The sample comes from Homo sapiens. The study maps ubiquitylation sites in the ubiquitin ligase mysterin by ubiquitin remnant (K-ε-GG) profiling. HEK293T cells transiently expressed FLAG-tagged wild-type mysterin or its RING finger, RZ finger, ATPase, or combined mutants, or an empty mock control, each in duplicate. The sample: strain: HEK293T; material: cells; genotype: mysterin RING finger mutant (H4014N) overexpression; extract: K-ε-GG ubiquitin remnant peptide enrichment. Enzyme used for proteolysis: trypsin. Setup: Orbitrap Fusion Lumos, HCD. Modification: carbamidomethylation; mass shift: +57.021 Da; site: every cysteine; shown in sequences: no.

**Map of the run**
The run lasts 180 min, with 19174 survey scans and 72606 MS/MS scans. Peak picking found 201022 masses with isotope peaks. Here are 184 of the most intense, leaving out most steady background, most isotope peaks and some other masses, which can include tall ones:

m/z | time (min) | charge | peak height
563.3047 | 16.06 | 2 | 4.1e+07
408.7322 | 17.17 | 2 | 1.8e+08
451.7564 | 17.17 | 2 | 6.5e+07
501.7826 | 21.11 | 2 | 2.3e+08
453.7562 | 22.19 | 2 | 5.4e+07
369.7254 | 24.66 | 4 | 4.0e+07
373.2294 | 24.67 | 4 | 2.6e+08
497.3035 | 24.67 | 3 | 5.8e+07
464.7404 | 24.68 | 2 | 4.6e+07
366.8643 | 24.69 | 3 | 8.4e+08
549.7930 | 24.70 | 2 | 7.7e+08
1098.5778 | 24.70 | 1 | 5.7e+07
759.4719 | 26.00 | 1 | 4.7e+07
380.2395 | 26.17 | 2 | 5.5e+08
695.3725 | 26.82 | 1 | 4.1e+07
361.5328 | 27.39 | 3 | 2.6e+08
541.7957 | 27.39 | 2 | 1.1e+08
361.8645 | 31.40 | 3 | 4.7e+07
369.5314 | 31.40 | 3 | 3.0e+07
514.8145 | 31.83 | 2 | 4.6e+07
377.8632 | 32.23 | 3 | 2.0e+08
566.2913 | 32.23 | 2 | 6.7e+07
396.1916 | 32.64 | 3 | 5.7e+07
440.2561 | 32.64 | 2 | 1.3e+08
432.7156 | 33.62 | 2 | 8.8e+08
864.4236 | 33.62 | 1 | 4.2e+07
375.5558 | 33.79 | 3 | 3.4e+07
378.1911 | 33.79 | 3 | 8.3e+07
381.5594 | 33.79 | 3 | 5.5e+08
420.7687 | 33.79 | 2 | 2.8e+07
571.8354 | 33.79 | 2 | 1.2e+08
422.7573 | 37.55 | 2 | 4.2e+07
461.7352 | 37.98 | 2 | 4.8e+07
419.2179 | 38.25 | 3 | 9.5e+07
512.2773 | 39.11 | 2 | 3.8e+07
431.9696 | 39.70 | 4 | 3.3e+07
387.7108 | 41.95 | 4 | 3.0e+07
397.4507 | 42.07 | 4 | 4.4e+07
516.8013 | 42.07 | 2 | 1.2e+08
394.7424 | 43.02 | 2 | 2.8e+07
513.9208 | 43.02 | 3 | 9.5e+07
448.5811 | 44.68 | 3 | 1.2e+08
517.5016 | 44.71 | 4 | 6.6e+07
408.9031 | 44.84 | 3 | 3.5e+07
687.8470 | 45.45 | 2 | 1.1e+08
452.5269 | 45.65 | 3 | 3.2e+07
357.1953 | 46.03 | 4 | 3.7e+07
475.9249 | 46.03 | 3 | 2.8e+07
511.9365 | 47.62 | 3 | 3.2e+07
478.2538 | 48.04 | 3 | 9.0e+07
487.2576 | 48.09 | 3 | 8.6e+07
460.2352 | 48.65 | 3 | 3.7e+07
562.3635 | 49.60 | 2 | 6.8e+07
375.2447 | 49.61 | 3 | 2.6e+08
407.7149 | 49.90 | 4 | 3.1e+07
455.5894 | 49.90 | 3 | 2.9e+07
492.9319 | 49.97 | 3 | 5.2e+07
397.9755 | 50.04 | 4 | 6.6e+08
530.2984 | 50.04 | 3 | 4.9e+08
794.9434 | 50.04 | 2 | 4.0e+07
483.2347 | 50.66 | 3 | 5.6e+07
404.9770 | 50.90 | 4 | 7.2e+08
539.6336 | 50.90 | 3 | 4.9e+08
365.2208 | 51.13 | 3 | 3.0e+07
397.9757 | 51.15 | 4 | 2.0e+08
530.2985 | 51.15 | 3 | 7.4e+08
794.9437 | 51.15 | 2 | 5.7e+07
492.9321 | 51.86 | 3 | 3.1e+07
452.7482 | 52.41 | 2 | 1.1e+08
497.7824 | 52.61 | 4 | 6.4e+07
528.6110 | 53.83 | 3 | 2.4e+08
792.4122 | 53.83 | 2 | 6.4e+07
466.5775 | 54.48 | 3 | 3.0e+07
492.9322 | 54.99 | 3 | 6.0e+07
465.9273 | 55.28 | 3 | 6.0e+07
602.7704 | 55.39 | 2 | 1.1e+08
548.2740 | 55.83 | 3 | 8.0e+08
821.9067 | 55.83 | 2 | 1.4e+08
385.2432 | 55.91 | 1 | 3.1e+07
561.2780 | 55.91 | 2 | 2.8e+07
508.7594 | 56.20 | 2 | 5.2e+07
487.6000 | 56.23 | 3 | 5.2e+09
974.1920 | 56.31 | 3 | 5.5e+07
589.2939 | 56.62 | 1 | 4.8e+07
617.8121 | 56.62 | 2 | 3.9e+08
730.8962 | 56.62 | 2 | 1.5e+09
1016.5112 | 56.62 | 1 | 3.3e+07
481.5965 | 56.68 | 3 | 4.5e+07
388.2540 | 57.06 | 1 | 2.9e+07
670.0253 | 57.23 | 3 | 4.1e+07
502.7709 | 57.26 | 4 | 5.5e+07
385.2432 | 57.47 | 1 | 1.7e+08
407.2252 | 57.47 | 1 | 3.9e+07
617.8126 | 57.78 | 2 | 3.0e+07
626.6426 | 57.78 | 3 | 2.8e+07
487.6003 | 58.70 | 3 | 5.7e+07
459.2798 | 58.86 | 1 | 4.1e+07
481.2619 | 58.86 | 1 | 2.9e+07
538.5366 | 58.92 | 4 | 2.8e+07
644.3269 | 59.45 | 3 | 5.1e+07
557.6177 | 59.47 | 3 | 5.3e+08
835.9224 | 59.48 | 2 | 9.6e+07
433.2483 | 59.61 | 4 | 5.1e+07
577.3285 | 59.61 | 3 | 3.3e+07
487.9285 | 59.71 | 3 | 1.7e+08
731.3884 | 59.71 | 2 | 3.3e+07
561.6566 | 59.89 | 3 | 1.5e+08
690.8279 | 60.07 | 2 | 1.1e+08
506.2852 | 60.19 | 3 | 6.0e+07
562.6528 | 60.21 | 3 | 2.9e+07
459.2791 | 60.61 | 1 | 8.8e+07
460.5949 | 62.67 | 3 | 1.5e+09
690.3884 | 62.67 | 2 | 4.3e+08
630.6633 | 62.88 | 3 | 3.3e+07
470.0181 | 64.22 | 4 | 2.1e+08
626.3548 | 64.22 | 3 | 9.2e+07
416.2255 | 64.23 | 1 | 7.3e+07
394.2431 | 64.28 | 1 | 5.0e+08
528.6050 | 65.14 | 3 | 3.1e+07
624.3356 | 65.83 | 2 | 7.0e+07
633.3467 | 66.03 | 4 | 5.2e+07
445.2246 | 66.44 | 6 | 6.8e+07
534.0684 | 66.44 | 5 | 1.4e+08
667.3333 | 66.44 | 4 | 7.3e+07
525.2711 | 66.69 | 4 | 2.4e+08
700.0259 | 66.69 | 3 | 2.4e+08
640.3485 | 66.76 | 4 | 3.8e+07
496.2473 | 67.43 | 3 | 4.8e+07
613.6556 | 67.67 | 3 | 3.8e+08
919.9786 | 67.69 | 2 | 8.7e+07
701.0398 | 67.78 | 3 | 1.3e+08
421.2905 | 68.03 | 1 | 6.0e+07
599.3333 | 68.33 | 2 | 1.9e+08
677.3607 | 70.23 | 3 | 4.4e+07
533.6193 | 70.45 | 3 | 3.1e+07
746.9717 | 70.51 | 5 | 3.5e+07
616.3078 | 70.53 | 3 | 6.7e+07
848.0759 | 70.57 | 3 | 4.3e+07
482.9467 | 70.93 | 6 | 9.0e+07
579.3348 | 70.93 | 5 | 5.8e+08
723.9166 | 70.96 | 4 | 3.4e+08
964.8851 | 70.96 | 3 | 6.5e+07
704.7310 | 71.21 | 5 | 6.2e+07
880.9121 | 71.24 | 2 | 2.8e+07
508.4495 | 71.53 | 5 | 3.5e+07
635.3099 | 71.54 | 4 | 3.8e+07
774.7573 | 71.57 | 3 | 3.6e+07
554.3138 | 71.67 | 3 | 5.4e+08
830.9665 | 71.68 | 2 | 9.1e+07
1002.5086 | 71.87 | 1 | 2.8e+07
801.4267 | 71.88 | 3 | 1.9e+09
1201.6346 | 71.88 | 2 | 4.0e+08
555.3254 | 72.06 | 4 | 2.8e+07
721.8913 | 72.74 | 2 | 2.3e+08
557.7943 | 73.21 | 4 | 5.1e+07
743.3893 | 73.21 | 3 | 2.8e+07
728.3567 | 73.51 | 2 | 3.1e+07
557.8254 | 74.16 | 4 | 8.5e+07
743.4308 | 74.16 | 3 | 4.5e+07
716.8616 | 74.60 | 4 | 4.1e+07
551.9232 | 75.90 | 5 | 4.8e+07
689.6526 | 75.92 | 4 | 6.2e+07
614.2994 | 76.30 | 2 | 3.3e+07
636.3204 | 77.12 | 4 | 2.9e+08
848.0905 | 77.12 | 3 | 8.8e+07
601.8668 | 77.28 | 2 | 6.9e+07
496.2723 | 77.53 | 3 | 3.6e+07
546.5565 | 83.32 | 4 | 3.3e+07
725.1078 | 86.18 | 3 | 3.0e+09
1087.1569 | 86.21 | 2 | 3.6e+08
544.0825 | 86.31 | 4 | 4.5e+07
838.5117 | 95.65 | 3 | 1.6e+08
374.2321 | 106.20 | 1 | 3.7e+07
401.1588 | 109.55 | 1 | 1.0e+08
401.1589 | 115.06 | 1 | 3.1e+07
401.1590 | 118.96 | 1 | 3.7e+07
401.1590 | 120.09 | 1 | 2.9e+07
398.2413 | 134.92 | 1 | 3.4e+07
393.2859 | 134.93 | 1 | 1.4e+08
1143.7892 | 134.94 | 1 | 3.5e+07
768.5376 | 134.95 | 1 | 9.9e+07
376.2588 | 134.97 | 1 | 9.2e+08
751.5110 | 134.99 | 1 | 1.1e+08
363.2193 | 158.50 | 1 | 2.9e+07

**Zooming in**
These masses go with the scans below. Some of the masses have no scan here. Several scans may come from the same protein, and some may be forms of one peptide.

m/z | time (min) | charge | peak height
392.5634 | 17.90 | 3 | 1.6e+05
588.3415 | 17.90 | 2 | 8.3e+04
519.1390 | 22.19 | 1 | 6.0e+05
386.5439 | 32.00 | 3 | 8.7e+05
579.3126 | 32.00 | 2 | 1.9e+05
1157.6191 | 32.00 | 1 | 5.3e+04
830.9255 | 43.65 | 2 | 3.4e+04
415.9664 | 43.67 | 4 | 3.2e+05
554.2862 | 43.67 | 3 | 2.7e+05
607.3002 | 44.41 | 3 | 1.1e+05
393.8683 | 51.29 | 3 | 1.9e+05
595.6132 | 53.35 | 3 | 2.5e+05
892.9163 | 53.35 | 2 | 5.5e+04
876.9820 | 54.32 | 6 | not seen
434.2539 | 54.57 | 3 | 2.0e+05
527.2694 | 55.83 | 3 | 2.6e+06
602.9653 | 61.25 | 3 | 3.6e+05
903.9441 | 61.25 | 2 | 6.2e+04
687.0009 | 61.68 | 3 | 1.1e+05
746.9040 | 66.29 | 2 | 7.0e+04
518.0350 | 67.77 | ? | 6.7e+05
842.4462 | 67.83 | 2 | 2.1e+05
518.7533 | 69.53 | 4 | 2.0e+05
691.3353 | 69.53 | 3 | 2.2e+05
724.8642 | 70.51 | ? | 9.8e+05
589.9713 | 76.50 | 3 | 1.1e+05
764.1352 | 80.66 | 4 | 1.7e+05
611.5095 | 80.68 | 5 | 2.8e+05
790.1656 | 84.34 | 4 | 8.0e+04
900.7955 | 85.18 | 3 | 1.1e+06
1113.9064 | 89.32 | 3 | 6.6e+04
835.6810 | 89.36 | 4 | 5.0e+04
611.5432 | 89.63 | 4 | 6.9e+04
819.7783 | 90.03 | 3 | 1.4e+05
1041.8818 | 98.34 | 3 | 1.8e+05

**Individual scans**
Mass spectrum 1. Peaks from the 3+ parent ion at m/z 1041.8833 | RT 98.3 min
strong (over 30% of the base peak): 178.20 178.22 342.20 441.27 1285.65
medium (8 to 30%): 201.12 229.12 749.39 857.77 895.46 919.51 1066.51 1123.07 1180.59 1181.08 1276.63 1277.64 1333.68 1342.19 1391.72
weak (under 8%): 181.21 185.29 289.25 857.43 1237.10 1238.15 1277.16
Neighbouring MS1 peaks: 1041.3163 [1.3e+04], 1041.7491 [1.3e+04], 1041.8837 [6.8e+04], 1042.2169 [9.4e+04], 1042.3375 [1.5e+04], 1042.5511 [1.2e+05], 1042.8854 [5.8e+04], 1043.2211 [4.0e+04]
Putative IDs:
1. DILVLPLDLTDTGSHEAATK[+114.0429]AVLQEFGR | 90%
Ions assigned: 749.39 [y6], 919.51 [y8], 1066.51 [y19++], 1123.07 [y20++], 1180.59 [y21++], 1237.10 [y22++], 1285.65 [y23++], 1342.19 [y24++], 1391.72 [y25++], 229.12 [b2], 342.20 [b3], 441.27 [b4], 1276.63 [y23-H2O++], 1277.16 [y23-NH3++], 1333.68 [y24-NH3++], 201.12 [a2]

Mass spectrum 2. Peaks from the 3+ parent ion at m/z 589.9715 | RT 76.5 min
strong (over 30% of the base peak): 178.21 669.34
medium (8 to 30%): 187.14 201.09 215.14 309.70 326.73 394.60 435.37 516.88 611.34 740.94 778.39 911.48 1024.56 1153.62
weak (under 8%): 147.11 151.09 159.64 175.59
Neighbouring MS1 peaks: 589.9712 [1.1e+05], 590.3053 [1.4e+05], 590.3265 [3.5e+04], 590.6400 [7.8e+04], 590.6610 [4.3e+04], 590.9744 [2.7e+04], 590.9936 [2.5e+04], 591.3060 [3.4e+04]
Putative IDs:
1. LTAEAEELK[+114.0429]PFFMK | 90%
Ions assigned: 147.11 [y1], 669.34 [y5], 911.48 [y6], 1024.56 [y7], 1153.62 [y8], 215.14 [b2], 187.14 [a2], 201.09 [int(AE)]

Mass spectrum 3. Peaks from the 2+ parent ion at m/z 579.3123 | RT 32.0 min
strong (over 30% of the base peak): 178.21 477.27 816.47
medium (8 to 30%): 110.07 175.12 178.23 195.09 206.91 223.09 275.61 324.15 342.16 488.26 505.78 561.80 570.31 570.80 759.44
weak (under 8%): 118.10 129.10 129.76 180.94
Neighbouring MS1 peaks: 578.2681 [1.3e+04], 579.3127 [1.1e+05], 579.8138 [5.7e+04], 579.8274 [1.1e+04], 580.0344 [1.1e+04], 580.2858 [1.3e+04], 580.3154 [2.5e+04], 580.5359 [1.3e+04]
Putative IDs:
1. FGHGSAK[+114.0429]LAR | 99%
Ions assigned: 175.12 [y1], 759.44 [y6], 816.47 [y7], 477.27 [y8++], 505.78 [y9++], 342.16 [b3], 324.15 [b3-H2O], 570.31 [precursor-H2O++], 570.80 [precursor-NH3++], 195.09 [int(GH)], 110.07 [H immonium]

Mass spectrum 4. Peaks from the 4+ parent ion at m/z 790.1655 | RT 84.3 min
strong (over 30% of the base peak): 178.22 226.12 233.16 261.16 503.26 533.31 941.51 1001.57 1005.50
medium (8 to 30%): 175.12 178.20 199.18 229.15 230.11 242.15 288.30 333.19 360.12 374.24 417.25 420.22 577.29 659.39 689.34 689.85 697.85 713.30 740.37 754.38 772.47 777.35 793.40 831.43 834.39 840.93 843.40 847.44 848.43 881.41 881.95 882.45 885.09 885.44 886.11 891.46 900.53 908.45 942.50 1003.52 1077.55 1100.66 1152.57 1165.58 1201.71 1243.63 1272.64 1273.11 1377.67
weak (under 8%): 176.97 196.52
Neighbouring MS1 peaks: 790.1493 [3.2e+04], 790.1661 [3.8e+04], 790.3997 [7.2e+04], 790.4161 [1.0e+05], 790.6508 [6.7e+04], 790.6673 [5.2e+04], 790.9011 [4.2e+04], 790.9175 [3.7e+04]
Putative IDs:
1. LFILQGPEEDREAESELTVTQLK[+114.0429]ELR | 90%
Ions assigned: 175.12 [y1], 417.25 [y3], 659.39 [y4], 772.47 [y5], 900.53 [y6], 1001.57 [y7], 1100.66 [y8], 1201.71 [y9], 1243.63 [y20++], 848.43 [y21+++], 261.16 [b2], 374.24 [b3], 233.16 [a2]

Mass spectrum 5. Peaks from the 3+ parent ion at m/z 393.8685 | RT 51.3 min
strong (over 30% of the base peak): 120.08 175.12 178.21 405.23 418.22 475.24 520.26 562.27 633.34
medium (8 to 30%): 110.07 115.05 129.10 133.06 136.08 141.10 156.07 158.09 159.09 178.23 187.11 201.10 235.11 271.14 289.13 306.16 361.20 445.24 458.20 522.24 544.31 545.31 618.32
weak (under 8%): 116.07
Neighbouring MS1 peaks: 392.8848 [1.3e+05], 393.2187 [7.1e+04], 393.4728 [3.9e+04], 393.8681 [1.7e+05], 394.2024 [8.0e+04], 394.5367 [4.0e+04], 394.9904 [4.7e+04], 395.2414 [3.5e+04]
Putative IDs:
1. LK[+114.0429]DFSGGWR | 99%
Ions assigned: 175.12 [y1], 361.20 [y2], 418.22 [y3], 475.24 [y4], 562.27 [y5], 618.32 [b4], 158.09 [y1-NH3], 115.05 [int(GG)], 235.11 [int(FS)], 120.08 [F immonium], 159.09 [W immonium]

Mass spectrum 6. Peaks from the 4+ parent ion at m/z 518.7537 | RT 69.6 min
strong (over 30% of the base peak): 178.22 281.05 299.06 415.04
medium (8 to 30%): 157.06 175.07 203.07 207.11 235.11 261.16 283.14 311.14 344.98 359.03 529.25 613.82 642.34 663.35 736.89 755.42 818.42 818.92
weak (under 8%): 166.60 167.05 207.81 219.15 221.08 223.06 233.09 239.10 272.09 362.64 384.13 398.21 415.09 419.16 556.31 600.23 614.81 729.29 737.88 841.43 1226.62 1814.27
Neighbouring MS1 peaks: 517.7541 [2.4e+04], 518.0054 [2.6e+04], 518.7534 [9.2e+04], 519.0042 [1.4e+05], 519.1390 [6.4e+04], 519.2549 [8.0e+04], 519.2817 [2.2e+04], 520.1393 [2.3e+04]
Putative IDs:
1. SDSFYFVDNK[+114.0429]LIMHNK | 99%
Ions assigned: 261.16 [y2], 398.21 [y3], 529.25 [y4], 642.34 [y5], 755.42 [y6], 556.31 [y8++], 1226.62 [y9], 613.82 [y9++], 663.35 [y10++], 736.89 [y11++], 818.42 [y12++], 203.07 [b2], 600.23 [b5], 272.09 [b3-H2O], 419.16 [b4-H2O], 729.29 [b6-H2O], 175.07 [a2], 818.92 [y12++ isotope]

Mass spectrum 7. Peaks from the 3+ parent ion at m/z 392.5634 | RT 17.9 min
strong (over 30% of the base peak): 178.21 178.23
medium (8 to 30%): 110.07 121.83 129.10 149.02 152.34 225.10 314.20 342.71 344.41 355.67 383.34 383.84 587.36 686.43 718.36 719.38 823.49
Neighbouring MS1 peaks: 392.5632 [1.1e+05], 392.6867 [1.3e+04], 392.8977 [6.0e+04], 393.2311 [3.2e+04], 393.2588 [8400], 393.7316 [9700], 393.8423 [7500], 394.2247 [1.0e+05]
Putative IDs:
1. KHSHVK[+114.0429]IGR | 90%
Ions assigned: 587.36 [y4], 686.43 [y5], 823.49 [y6], 110.07 [H immonium]

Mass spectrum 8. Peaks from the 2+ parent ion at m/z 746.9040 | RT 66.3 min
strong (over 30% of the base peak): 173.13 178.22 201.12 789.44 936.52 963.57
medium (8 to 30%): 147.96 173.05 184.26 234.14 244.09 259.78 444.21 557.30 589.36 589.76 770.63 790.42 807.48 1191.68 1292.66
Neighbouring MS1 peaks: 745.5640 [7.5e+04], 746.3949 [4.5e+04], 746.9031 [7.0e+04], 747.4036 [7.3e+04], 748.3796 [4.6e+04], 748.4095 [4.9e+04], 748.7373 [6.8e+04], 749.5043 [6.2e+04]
Putative IDs:
1. SLENIFAESK[+114.0429]IK | 80%
2. SLENIFAESKIK[+114.0429] | 5%
Same sequence; the site is what is uncertain.
Ions assigned, assuming the first: 589.36 [y4], 789.44 [y6], 936.52 [y7], 1292.66 [y10], 201.12 [b2], 444.21 [b4], 557.30 [b5], 173.13 [a2], 244.09 [int(EN)]

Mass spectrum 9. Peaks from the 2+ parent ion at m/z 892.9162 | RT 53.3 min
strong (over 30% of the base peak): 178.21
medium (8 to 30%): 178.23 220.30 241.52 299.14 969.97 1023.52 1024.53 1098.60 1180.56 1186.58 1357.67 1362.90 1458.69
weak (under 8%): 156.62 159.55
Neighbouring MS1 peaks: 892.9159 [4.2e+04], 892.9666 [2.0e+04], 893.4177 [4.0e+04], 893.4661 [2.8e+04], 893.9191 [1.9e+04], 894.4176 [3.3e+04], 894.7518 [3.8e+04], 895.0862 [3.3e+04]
Putative IDs:
1. YYTGNYDQYVK[+114.0429]TR | 90%
Ions assigned: 1023.52 [y7], 1186.58 [y8], 1357.67 [y10], 1458.69 [y11], 299.14 [a2]

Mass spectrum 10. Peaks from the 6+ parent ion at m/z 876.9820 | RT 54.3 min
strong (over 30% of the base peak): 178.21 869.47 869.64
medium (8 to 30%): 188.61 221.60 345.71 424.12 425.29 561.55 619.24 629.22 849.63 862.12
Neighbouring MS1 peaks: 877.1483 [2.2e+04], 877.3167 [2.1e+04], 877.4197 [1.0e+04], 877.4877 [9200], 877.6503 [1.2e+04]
Putative IDs: unassigned

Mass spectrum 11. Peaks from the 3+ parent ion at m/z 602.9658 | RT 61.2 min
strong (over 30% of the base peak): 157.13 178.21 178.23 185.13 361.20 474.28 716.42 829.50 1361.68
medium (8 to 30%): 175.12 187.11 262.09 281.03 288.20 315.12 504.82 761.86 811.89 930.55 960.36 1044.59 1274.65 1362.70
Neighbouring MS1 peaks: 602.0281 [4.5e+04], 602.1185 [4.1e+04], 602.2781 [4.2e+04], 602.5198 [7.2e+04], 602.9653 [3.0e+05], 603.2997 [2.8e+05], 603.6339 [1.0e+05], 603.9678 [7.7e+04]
Putative IDs:
1. IATCSDDNTLK[+114.0429]IWR | 99%
Ions assigned: 175.12 [y1], 361.20 [y2], 474.28 [y3], 716.42 [y4], 829.50 [y5], 930.55 [y6], 1044.59 [y7], 1274.65 [y9], 1361.68 [y10], 185.13 [b2], 157.13 [a2], 262.09 [int(TC)]

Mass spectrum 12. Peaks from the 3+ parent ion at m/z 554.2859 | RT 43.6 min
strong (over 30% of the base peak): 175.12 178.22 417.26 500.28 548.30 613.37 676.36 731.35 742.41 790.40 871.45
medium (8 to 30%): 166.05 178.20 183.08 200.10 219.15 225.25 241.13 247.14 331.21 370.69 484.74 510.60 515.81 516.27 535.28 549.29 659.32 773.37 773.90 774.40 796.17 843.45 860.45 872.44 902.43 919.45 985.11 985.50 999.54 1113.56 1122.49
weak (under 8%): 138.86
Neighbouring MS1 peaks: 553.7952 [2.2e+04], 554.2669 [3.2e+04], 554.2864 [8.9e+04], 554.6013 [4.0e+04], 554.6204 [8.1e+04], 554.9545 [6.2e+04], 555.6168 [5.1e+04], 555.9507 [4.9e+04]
Putative IDs:
1. TRLELEENQMK[+114.0429]R | 99%
Ions assigned: 175.12 [y1], 417.26 [y2], 548.30 [y3], 676.36 [y4], 790.40 [y5], 919.45 [y6], 500.28 [b4], 613.37 [b5], 742.41 [b6], 871.45 [b7], 985.50 [b8], 1113.56 [b9], 659.32 [y4-NH3], 773.37 [y5-NH3], 902.43 [y6-NH3], 241.13 [b2-NH3], 484.74 [b8-NH3++]

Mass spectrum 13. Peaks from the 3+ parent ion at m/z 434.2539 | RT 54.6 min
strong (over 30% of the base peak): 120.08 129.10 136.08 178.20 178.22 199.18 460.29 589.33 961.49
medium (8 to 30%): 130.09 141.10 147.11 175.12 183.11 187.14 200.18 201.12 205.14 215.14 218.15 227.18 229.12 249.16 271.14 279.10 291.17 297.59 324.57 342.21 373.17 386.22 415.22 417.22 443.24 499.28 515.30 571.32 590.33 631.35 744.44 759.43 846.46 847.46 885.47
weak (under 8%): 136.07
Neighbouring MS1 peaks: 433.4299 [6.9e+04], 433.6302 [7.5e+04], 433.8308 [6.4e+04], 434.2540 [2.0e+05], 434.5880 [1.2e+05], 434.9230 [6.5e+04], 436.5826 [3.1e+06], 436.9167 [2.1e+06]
Putative IDs:
1. ILLDSGLEK[+114.0429]AK | 99%
Ions assigned: 147.11 [y1], 218.15 [y2], 460.29 [y3], 589.33 [y4], 759.43 [y6], 846.46 [y7], 961.49 [y8], 227.18 [b2], 129.10 [y1-H2O], 130.09 [y1-NH3], 201.12 [y2-NH3], 571.32 [y4-H2O], 415.22 [y7-NH3++], 199.18 [a2], 373.17 [int(LDSG)], 200.18 [a2 isotope]

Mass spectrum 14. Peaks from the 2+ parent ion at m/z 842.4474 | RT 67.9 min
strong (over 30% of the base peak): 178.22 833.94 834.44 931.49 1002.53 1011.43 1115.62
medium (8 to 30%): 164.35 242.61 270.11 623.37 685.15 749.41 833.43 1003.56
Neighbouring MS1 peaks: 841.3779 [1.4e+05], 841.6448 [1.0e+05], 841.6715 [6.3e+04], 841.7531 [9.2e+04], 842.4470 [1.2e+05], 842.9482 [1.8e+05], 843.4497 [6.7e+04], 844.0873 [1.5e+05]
Putative IDs:
1. WPGDILAYK[+114.0429]EHLK | 85%
2. WPGDILAYKEHLK[+114.0429] | 5%
Same sequence; the site is what is uncertain.
Ions assigned, assuming the first: 931.49 [y6], 1002.53 [y7], 1115.62 [y8], 749.41 [y12++], 833.43 [precursor-H2O++], 833.94 [precursor-NH3++], 270.11 [int(PGD)], 834.44 [precursor-NH3++ isotope]

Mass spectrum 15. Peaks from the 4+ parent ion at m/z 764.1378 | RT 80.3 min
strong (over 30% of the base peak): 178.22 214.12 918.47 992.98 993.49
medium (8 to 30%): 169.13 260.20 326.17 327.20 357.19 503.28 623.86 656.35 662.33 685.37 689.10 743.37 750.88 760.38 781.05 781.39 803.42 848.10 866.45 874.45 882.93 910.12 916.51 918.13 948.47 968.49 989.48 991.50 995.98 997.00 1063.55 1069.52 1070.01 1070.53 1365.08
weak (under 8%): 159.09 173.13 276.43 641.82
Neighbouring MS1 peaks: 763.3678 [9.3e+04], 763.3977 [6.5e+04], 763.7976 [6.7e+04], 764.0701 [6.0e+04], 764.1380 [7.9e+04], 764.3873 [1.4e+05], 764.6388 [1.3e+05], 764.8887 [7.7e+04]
Putative IDs:
1. VNLWSINK[+114.0429]PNCIMSLTGHTSPVESVR | 90%
Ions assigned: 874.45 [y8], 685.37 [y13++], 750.88 [y14++], 992.98 [y18++], 662.33 [y18+++], 781.05 [y20+++], 214.12 [b2], 327.20 [b3], 993.49 [b16++], 159.09 [W immonium]

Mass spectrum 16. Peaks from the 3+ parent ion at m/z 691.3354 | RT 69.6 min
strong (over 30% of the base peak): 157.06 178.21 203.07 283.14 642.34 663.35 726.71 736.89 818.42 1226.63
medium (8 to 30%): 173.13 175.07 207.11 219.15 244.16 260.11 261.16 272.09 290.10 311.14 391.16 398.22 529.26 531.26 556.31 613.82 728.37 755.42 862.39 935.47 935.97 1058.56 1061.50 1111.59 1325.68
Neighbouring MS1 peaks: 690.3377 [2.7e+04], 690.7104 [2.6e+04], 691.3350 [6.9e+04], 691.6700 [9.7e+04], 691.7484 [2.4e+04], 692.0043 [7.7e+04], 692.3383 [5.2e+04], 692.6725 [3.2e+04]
Same neutral mass as scan 6, at another charge and at about the same time. Shared peaks include that scan's y5, y6, y8++, y9, y9++, y10++, y11++ and y12++.
Putative IDs:
1. SDSFYFVDNK[+114.0429]LIMHNK | 99%
Ions assigned: 261.16 [y2], 398.22 [y3], 529.26 [y4], 642.34 [y5], 755.42 [y6], 1111.59 [y8], 556.31 [y8++], 1226.63 [y9], 613.82 [y9++], 1325.68 [y10], 663.35 [y10++], 736.89 [y11++], 818.42 [y12++], 935.47 [y14++], 203.07 [b2], 290.10 [b3], 728.37 [y11-NH3++], 272.09 [b3-H2O], 175.07 [a2], 283.14 [int(FY-CO)], 311.14 [int(FY)], 935.97 [y14++ isotope]

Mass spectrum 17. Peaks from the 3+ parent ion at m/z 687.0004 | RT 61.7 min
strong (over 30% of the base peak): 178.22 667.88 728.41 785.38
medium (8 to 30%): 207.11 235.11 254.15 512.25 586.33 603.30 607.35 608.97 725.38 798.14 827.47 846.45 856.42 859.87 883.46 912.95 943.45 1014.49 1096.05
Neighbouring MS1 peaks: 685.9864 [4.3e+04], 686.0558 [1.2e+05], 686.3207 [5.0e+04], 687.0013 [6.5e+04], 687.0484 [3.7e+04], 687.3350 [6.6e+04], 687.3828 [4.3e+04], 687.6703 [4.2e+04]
Putative IDs:
1. FSPDGK[+114.0429]WLASAADDHTVK | 90%
Ions assigned: 785.38 [y7], 856.42 [y8], 943.45 [y9], 1014.49 [y10], 912.95 [y16++], 608.97 [y16+++], 235.11 [b2], 207.11 [a2]

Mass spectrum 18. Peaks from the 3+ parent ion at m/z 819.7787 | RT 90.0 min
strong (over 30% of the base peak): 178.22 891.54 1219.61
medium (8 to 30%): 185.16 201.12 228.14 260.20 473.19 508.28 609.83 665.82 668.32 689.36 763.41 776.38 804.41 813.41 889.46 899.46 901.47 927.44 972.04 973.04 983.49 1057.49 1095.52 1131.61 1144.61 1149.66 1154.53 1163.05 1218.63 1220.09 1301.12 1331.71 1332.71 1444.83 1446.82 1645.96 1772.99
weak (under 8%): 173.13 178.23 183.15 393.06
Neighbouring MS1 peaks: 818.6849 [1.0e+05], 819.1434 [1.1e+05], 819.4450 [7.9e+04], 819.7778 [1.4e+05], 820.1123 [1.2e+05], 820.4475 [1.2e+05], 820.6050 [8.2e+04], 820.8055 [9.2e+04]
Putative IDs:
1. LSENAGIQSLLLSK[+114.0429]ISQDADLK | 99%
Ions assigned: 260.20 [y2], 689.36 [y6], 776.38 [y7], 889.46 [y8], 1131.61 [y9], 1218.63 [y10], 609.83 [y10++], 1331.71 [y11], 1444.83 [y12], 1772.99 [y15], 972.04 [y17++], 201.12 [b2], 813.41 [b8], 668.32 [b7-NH3], 173.13 [a2], 1332.71 [y11 isotope]

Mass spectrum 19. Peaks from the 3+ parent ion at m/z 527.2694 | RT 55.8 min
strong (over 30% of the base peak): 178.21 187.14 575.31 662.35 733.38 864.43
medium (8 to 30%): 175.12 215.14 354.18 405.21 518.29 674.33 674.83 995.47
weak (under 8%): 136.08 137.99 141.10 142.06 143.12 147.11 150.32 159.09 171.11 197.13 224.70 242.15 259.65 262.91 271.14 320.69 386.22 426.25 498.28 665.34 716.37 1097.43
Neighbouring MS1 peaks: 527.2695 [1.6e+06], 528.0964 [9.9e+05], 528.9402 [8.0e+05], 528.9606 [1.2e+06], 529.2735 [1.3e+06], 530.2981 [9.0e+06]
Putative IDs:
1. TLQK[+114.0429]MMASGLTER | 99%
Ions assigned: 175.12 [y1], 405.21 [y3], 518.29 [y4], 259.65 [y4++], 575.31 [y5], 662.35 [y6], 733.38 [y7], 864.43 [y8], 995.47 [y9], 215.14 [b2], 716.37 [b5], 674.33 [y11-H2O++], 674.83 [y11-NH3++], 197.13 [b2-H2O], 187.14 [a2], 143.12 [int(GL-CO)], 171.11 [int(GL)]

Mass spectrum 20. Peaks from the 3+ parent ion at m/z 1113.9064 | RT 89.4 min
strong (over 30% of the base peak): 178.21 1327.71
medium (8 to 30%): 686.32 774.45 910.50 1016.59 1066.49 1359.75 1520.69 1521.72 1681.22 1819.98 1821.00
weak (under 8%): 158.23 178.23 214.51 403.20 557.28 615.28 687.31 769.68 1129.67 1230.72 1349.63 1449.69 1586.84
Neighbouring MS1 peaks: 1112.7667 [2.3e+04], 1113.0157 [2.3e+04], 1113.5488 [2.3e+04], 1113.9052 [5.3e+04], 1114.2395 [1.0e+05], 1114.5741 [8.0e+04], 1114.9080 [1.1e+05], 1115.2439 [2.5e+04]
Putative IDs:
1. APPYQEPPWGGPATAPYSLETLK[+114.0429]GGTILGTR | 90%
Ions assigned: 774.45 [y8], 1016.59 [y9], 1129.67 [y10], 1230.72 [y11], 1359.75 [y12], 1819.98 [y16], 910.50 [y16++], 1327.71 [y25++], 557.28 [b5], 686.32 [b6], 1066.49 [b9], 1449.69 [b14], 1520.69 [b15]

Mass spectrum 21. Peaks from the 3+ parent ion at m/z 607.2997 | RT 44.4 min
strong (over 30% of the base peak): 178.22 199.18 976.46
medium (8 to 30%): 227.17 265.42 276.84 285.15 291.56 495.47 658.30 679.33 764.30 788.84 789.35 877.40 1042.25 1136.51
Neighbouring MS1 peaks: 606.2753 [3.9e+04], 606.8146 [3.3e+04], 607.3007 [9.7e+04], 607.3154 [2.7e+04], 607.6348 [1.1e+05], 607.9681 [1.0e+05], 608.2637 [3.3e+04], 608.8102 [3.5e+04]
Putative IDs:
1. LLQSK[+114.0429]CPAESVDSSGK | 90%
Ions assigned: 679.33 [y7], 976.46 [y10], 1136.51 [y11], 227.17 [b2], 788.84 [y14-NH3++], 199.18 [a2]

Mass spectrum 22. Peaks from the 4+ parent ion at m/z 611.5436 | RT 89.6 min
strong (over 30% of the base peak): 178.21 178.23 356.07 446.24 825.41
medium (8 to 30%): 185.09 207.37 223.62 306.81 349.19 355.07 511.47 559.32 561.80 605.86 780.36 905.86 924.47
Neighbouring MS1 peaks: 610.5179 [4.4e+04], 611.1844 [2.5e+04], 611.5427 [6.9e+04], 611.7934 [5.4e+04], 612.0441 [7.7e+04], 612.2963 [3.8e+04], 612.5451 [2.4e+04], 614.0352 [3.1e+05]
Putative IDs:
1. EHLLK[+114.0429]NFDFDFGFCIPSSR | 60%
2. none of these | 40%
Ions assigned: 349.19 [y3], 446.24 [y4], 223.62 [y4++], 559.32 [y5], 780.36 [b12-H2O++]

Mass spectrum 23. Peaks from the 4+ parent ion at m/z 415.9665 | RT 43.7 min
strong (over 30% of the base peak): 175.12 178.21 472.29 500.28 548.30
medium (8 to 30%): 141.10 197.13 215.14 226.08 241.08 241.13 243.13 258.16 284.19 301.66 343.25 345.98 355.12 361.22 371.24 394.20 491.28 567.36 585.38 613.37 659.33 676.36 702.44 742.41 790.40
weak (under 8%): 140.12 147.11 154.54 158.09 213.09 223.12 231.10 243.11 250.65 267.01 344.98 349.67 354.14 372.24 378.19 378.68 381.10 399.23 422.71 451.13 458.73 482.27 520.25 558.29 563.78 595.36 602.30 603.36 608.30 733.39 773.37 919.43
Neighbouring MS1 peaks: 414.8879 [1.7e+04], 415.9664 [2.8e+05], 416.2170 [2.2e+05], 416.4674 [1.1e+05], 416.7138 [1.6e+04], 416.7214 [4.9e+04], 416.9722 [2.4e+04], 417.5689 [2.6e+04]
The same neutral mass as scan 12, in a different charge state and at about the same time. Recurring here: scan 12's b4, b5, b6, y1, y3, y4, y5 and y6.
Putative IDs:
1. TRLELEENQMK[+114.0429]R | 99%
Ions assigned: 175.12 [y1], 548.30 [y3], 676.36 [y4], 790.40 [y5], 919.43 [y6], 258.16 [b2], 371.24 [b3], 500.28 [b4], 250.65 [b4++], 613.37 [b5], 742.41 [b6], 158.09 [y1-NH3], 659.33 [y4-NH3], 773.37 [y5-NH3], 241.13 [b2-NH3], 482.27 [b4-H2O], 595.36 [b5-H2O], 343.25 [a3], 472.29 [a4], 585.38 [a5], 215.14 [int(LE-CO)], 243.11 [int(NQ)], 243.13 [int(LE)], 399.23 [int(RLE)]

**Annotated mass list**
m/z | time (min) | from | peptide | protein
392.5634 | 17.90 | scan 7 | KHSHVK[+114.0429]IGR | ABCF2
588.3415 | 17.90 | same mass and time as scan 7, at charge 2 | KHSHVK[+114.0429]IGR | ABCF2
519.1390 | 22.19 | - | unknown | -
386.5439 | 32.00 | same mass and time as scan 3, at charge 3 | FGHGSAK[+114.0429]LAR | ABCF2
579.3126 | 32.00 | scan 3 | FGHGSAK[+114.0429]LAR | ABCF2
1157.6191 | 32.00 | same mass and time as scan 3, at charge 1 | FGHGSAK[+114.0429]LAR | ABCF2
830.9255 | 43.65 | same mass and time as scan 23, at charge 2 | TRLELEENQMK[+114.0429]R | ABCF2
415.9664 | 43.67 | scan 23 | TRLELEENQMK[+114.0429]R | ABCF2
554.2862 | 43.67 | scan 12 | TRLELEENQMK[+114.0429]R | ABCF2
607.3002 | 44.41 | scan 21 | LLQSK[+114.0429]CPAESVDSSGK | RAI14
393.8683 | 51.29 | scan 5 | LK[+114.0429]DFSGGWR | ABCF2
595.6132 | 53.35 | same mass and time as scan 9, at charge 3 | YYTGNYDQYVK[+114.0429]TR | ABCF2
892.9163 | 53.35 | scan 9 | YYTGNYDQYVK[+114.0429]TR | ABCF2
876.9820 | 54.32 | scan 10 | unknown | -
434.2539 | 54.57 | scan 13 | ILLDSGLEK[+114.0429]AK | KIF14
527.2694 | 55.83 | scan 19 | TLQK[+114.0429]MMASGLTER | ABCF2
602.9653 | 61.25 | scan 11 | IATCSDDNTLK[+114.0429]IWR | DTL
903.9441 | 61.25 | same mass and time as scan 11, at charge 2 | IATCSDDNTLK[+114.0429]IWR | DTL
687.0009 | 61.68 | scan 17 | FSPDGK[+114.0429]WLASAADDHTVK | KATNB1
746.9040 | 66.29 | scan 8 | SLENIFAESK[+114.0429]IK (site uncertain) | KIF14
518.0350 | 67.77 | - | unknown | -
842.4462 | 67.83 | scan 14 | WPGDILAYK[+114.0429]EHLK (site uncertain) | ABCF2
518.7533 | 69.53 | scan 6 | SDSFYFVDNK[+114.0429]LIMHNK | UNC119B
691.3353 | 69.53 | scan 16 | SDSFYFVDNK[+114.0429]LIMHNK | UNC119B
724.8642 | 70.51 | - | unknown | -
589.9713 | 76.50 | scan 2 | LTAEAEELK[+114.0429]PFFMK | SOAT1
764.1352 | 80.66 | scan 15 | VNLWSINK[+114.0429]PNCIMSLTGHTSPVESVR | KATNB1
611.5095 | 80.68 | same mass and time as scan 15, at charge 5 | VNLWSINK[+114.0429]PNCIMSLTGHTSPVESVR | KATNB1
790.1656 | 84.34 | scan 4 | LFILQGPEEDREAESELTVTQLK[+114.0429]ELR | SLC4A1AP
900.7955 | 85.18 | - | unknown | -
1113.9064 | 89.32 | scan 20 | APPYQEPPWGGPATAPYSLETLK[+114.0429]GGTILGTR | SLC4A1AP
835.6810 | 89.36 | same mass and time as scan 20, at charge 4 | APPYQEPPWGGPATAPYSLETLK[+114.0429]GGTILGTR | SLC4A1AP
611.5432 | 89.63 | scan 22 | EHLLK[+114.0429]NFDFDFGFCIPSSR (uncertain) | UNC119B, if the peptide is right
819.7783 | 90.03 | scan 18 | LSENAGIQSLLLSK[+114.0429]ISQDADLK | RAI14
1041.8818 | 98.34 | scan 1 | DILVLPLDLTDTGSHEAATK[+114.0429]AVLQEFGR | DHRS7

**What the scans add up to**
- Scans 3, 5, 7, 9, 12, 14, 19 and 23: 7 peptides of ATP-binding cassette sub-family F member 2 (ABCF2, Q9UG63). These scans cover residues 226-234, 305-327, 345-354, 362-374, 456-464 and 594-606 of its 623 residues.
- Scans 4 and 20: 2 peptides of Kanadaptin (SLC4A1AP, Q9BWU0). These scans cover residues 97-127 and 217-242 of its 742 residues.
- Scans 8 and 13: 2 peptides of Kinesin-like protein KIF14 (KIF14, Q15058). These scans cover residues 1427-1437 and 1466-1477 of its 1648 residues.
- Scans 15 and 17: 2 peptides of Katanin p80 WD40 repeat-containing subunit B1 (KATNB1, Q9BVA0). These scans cover residues 45-70 and 155-172 of its 655 residues.
- Scans 18 and 21: 2 peptides of Ankycorbin (RAI14, Q9P0K7). These scans cover residues 105-120 and 227-248 of its 980 residues.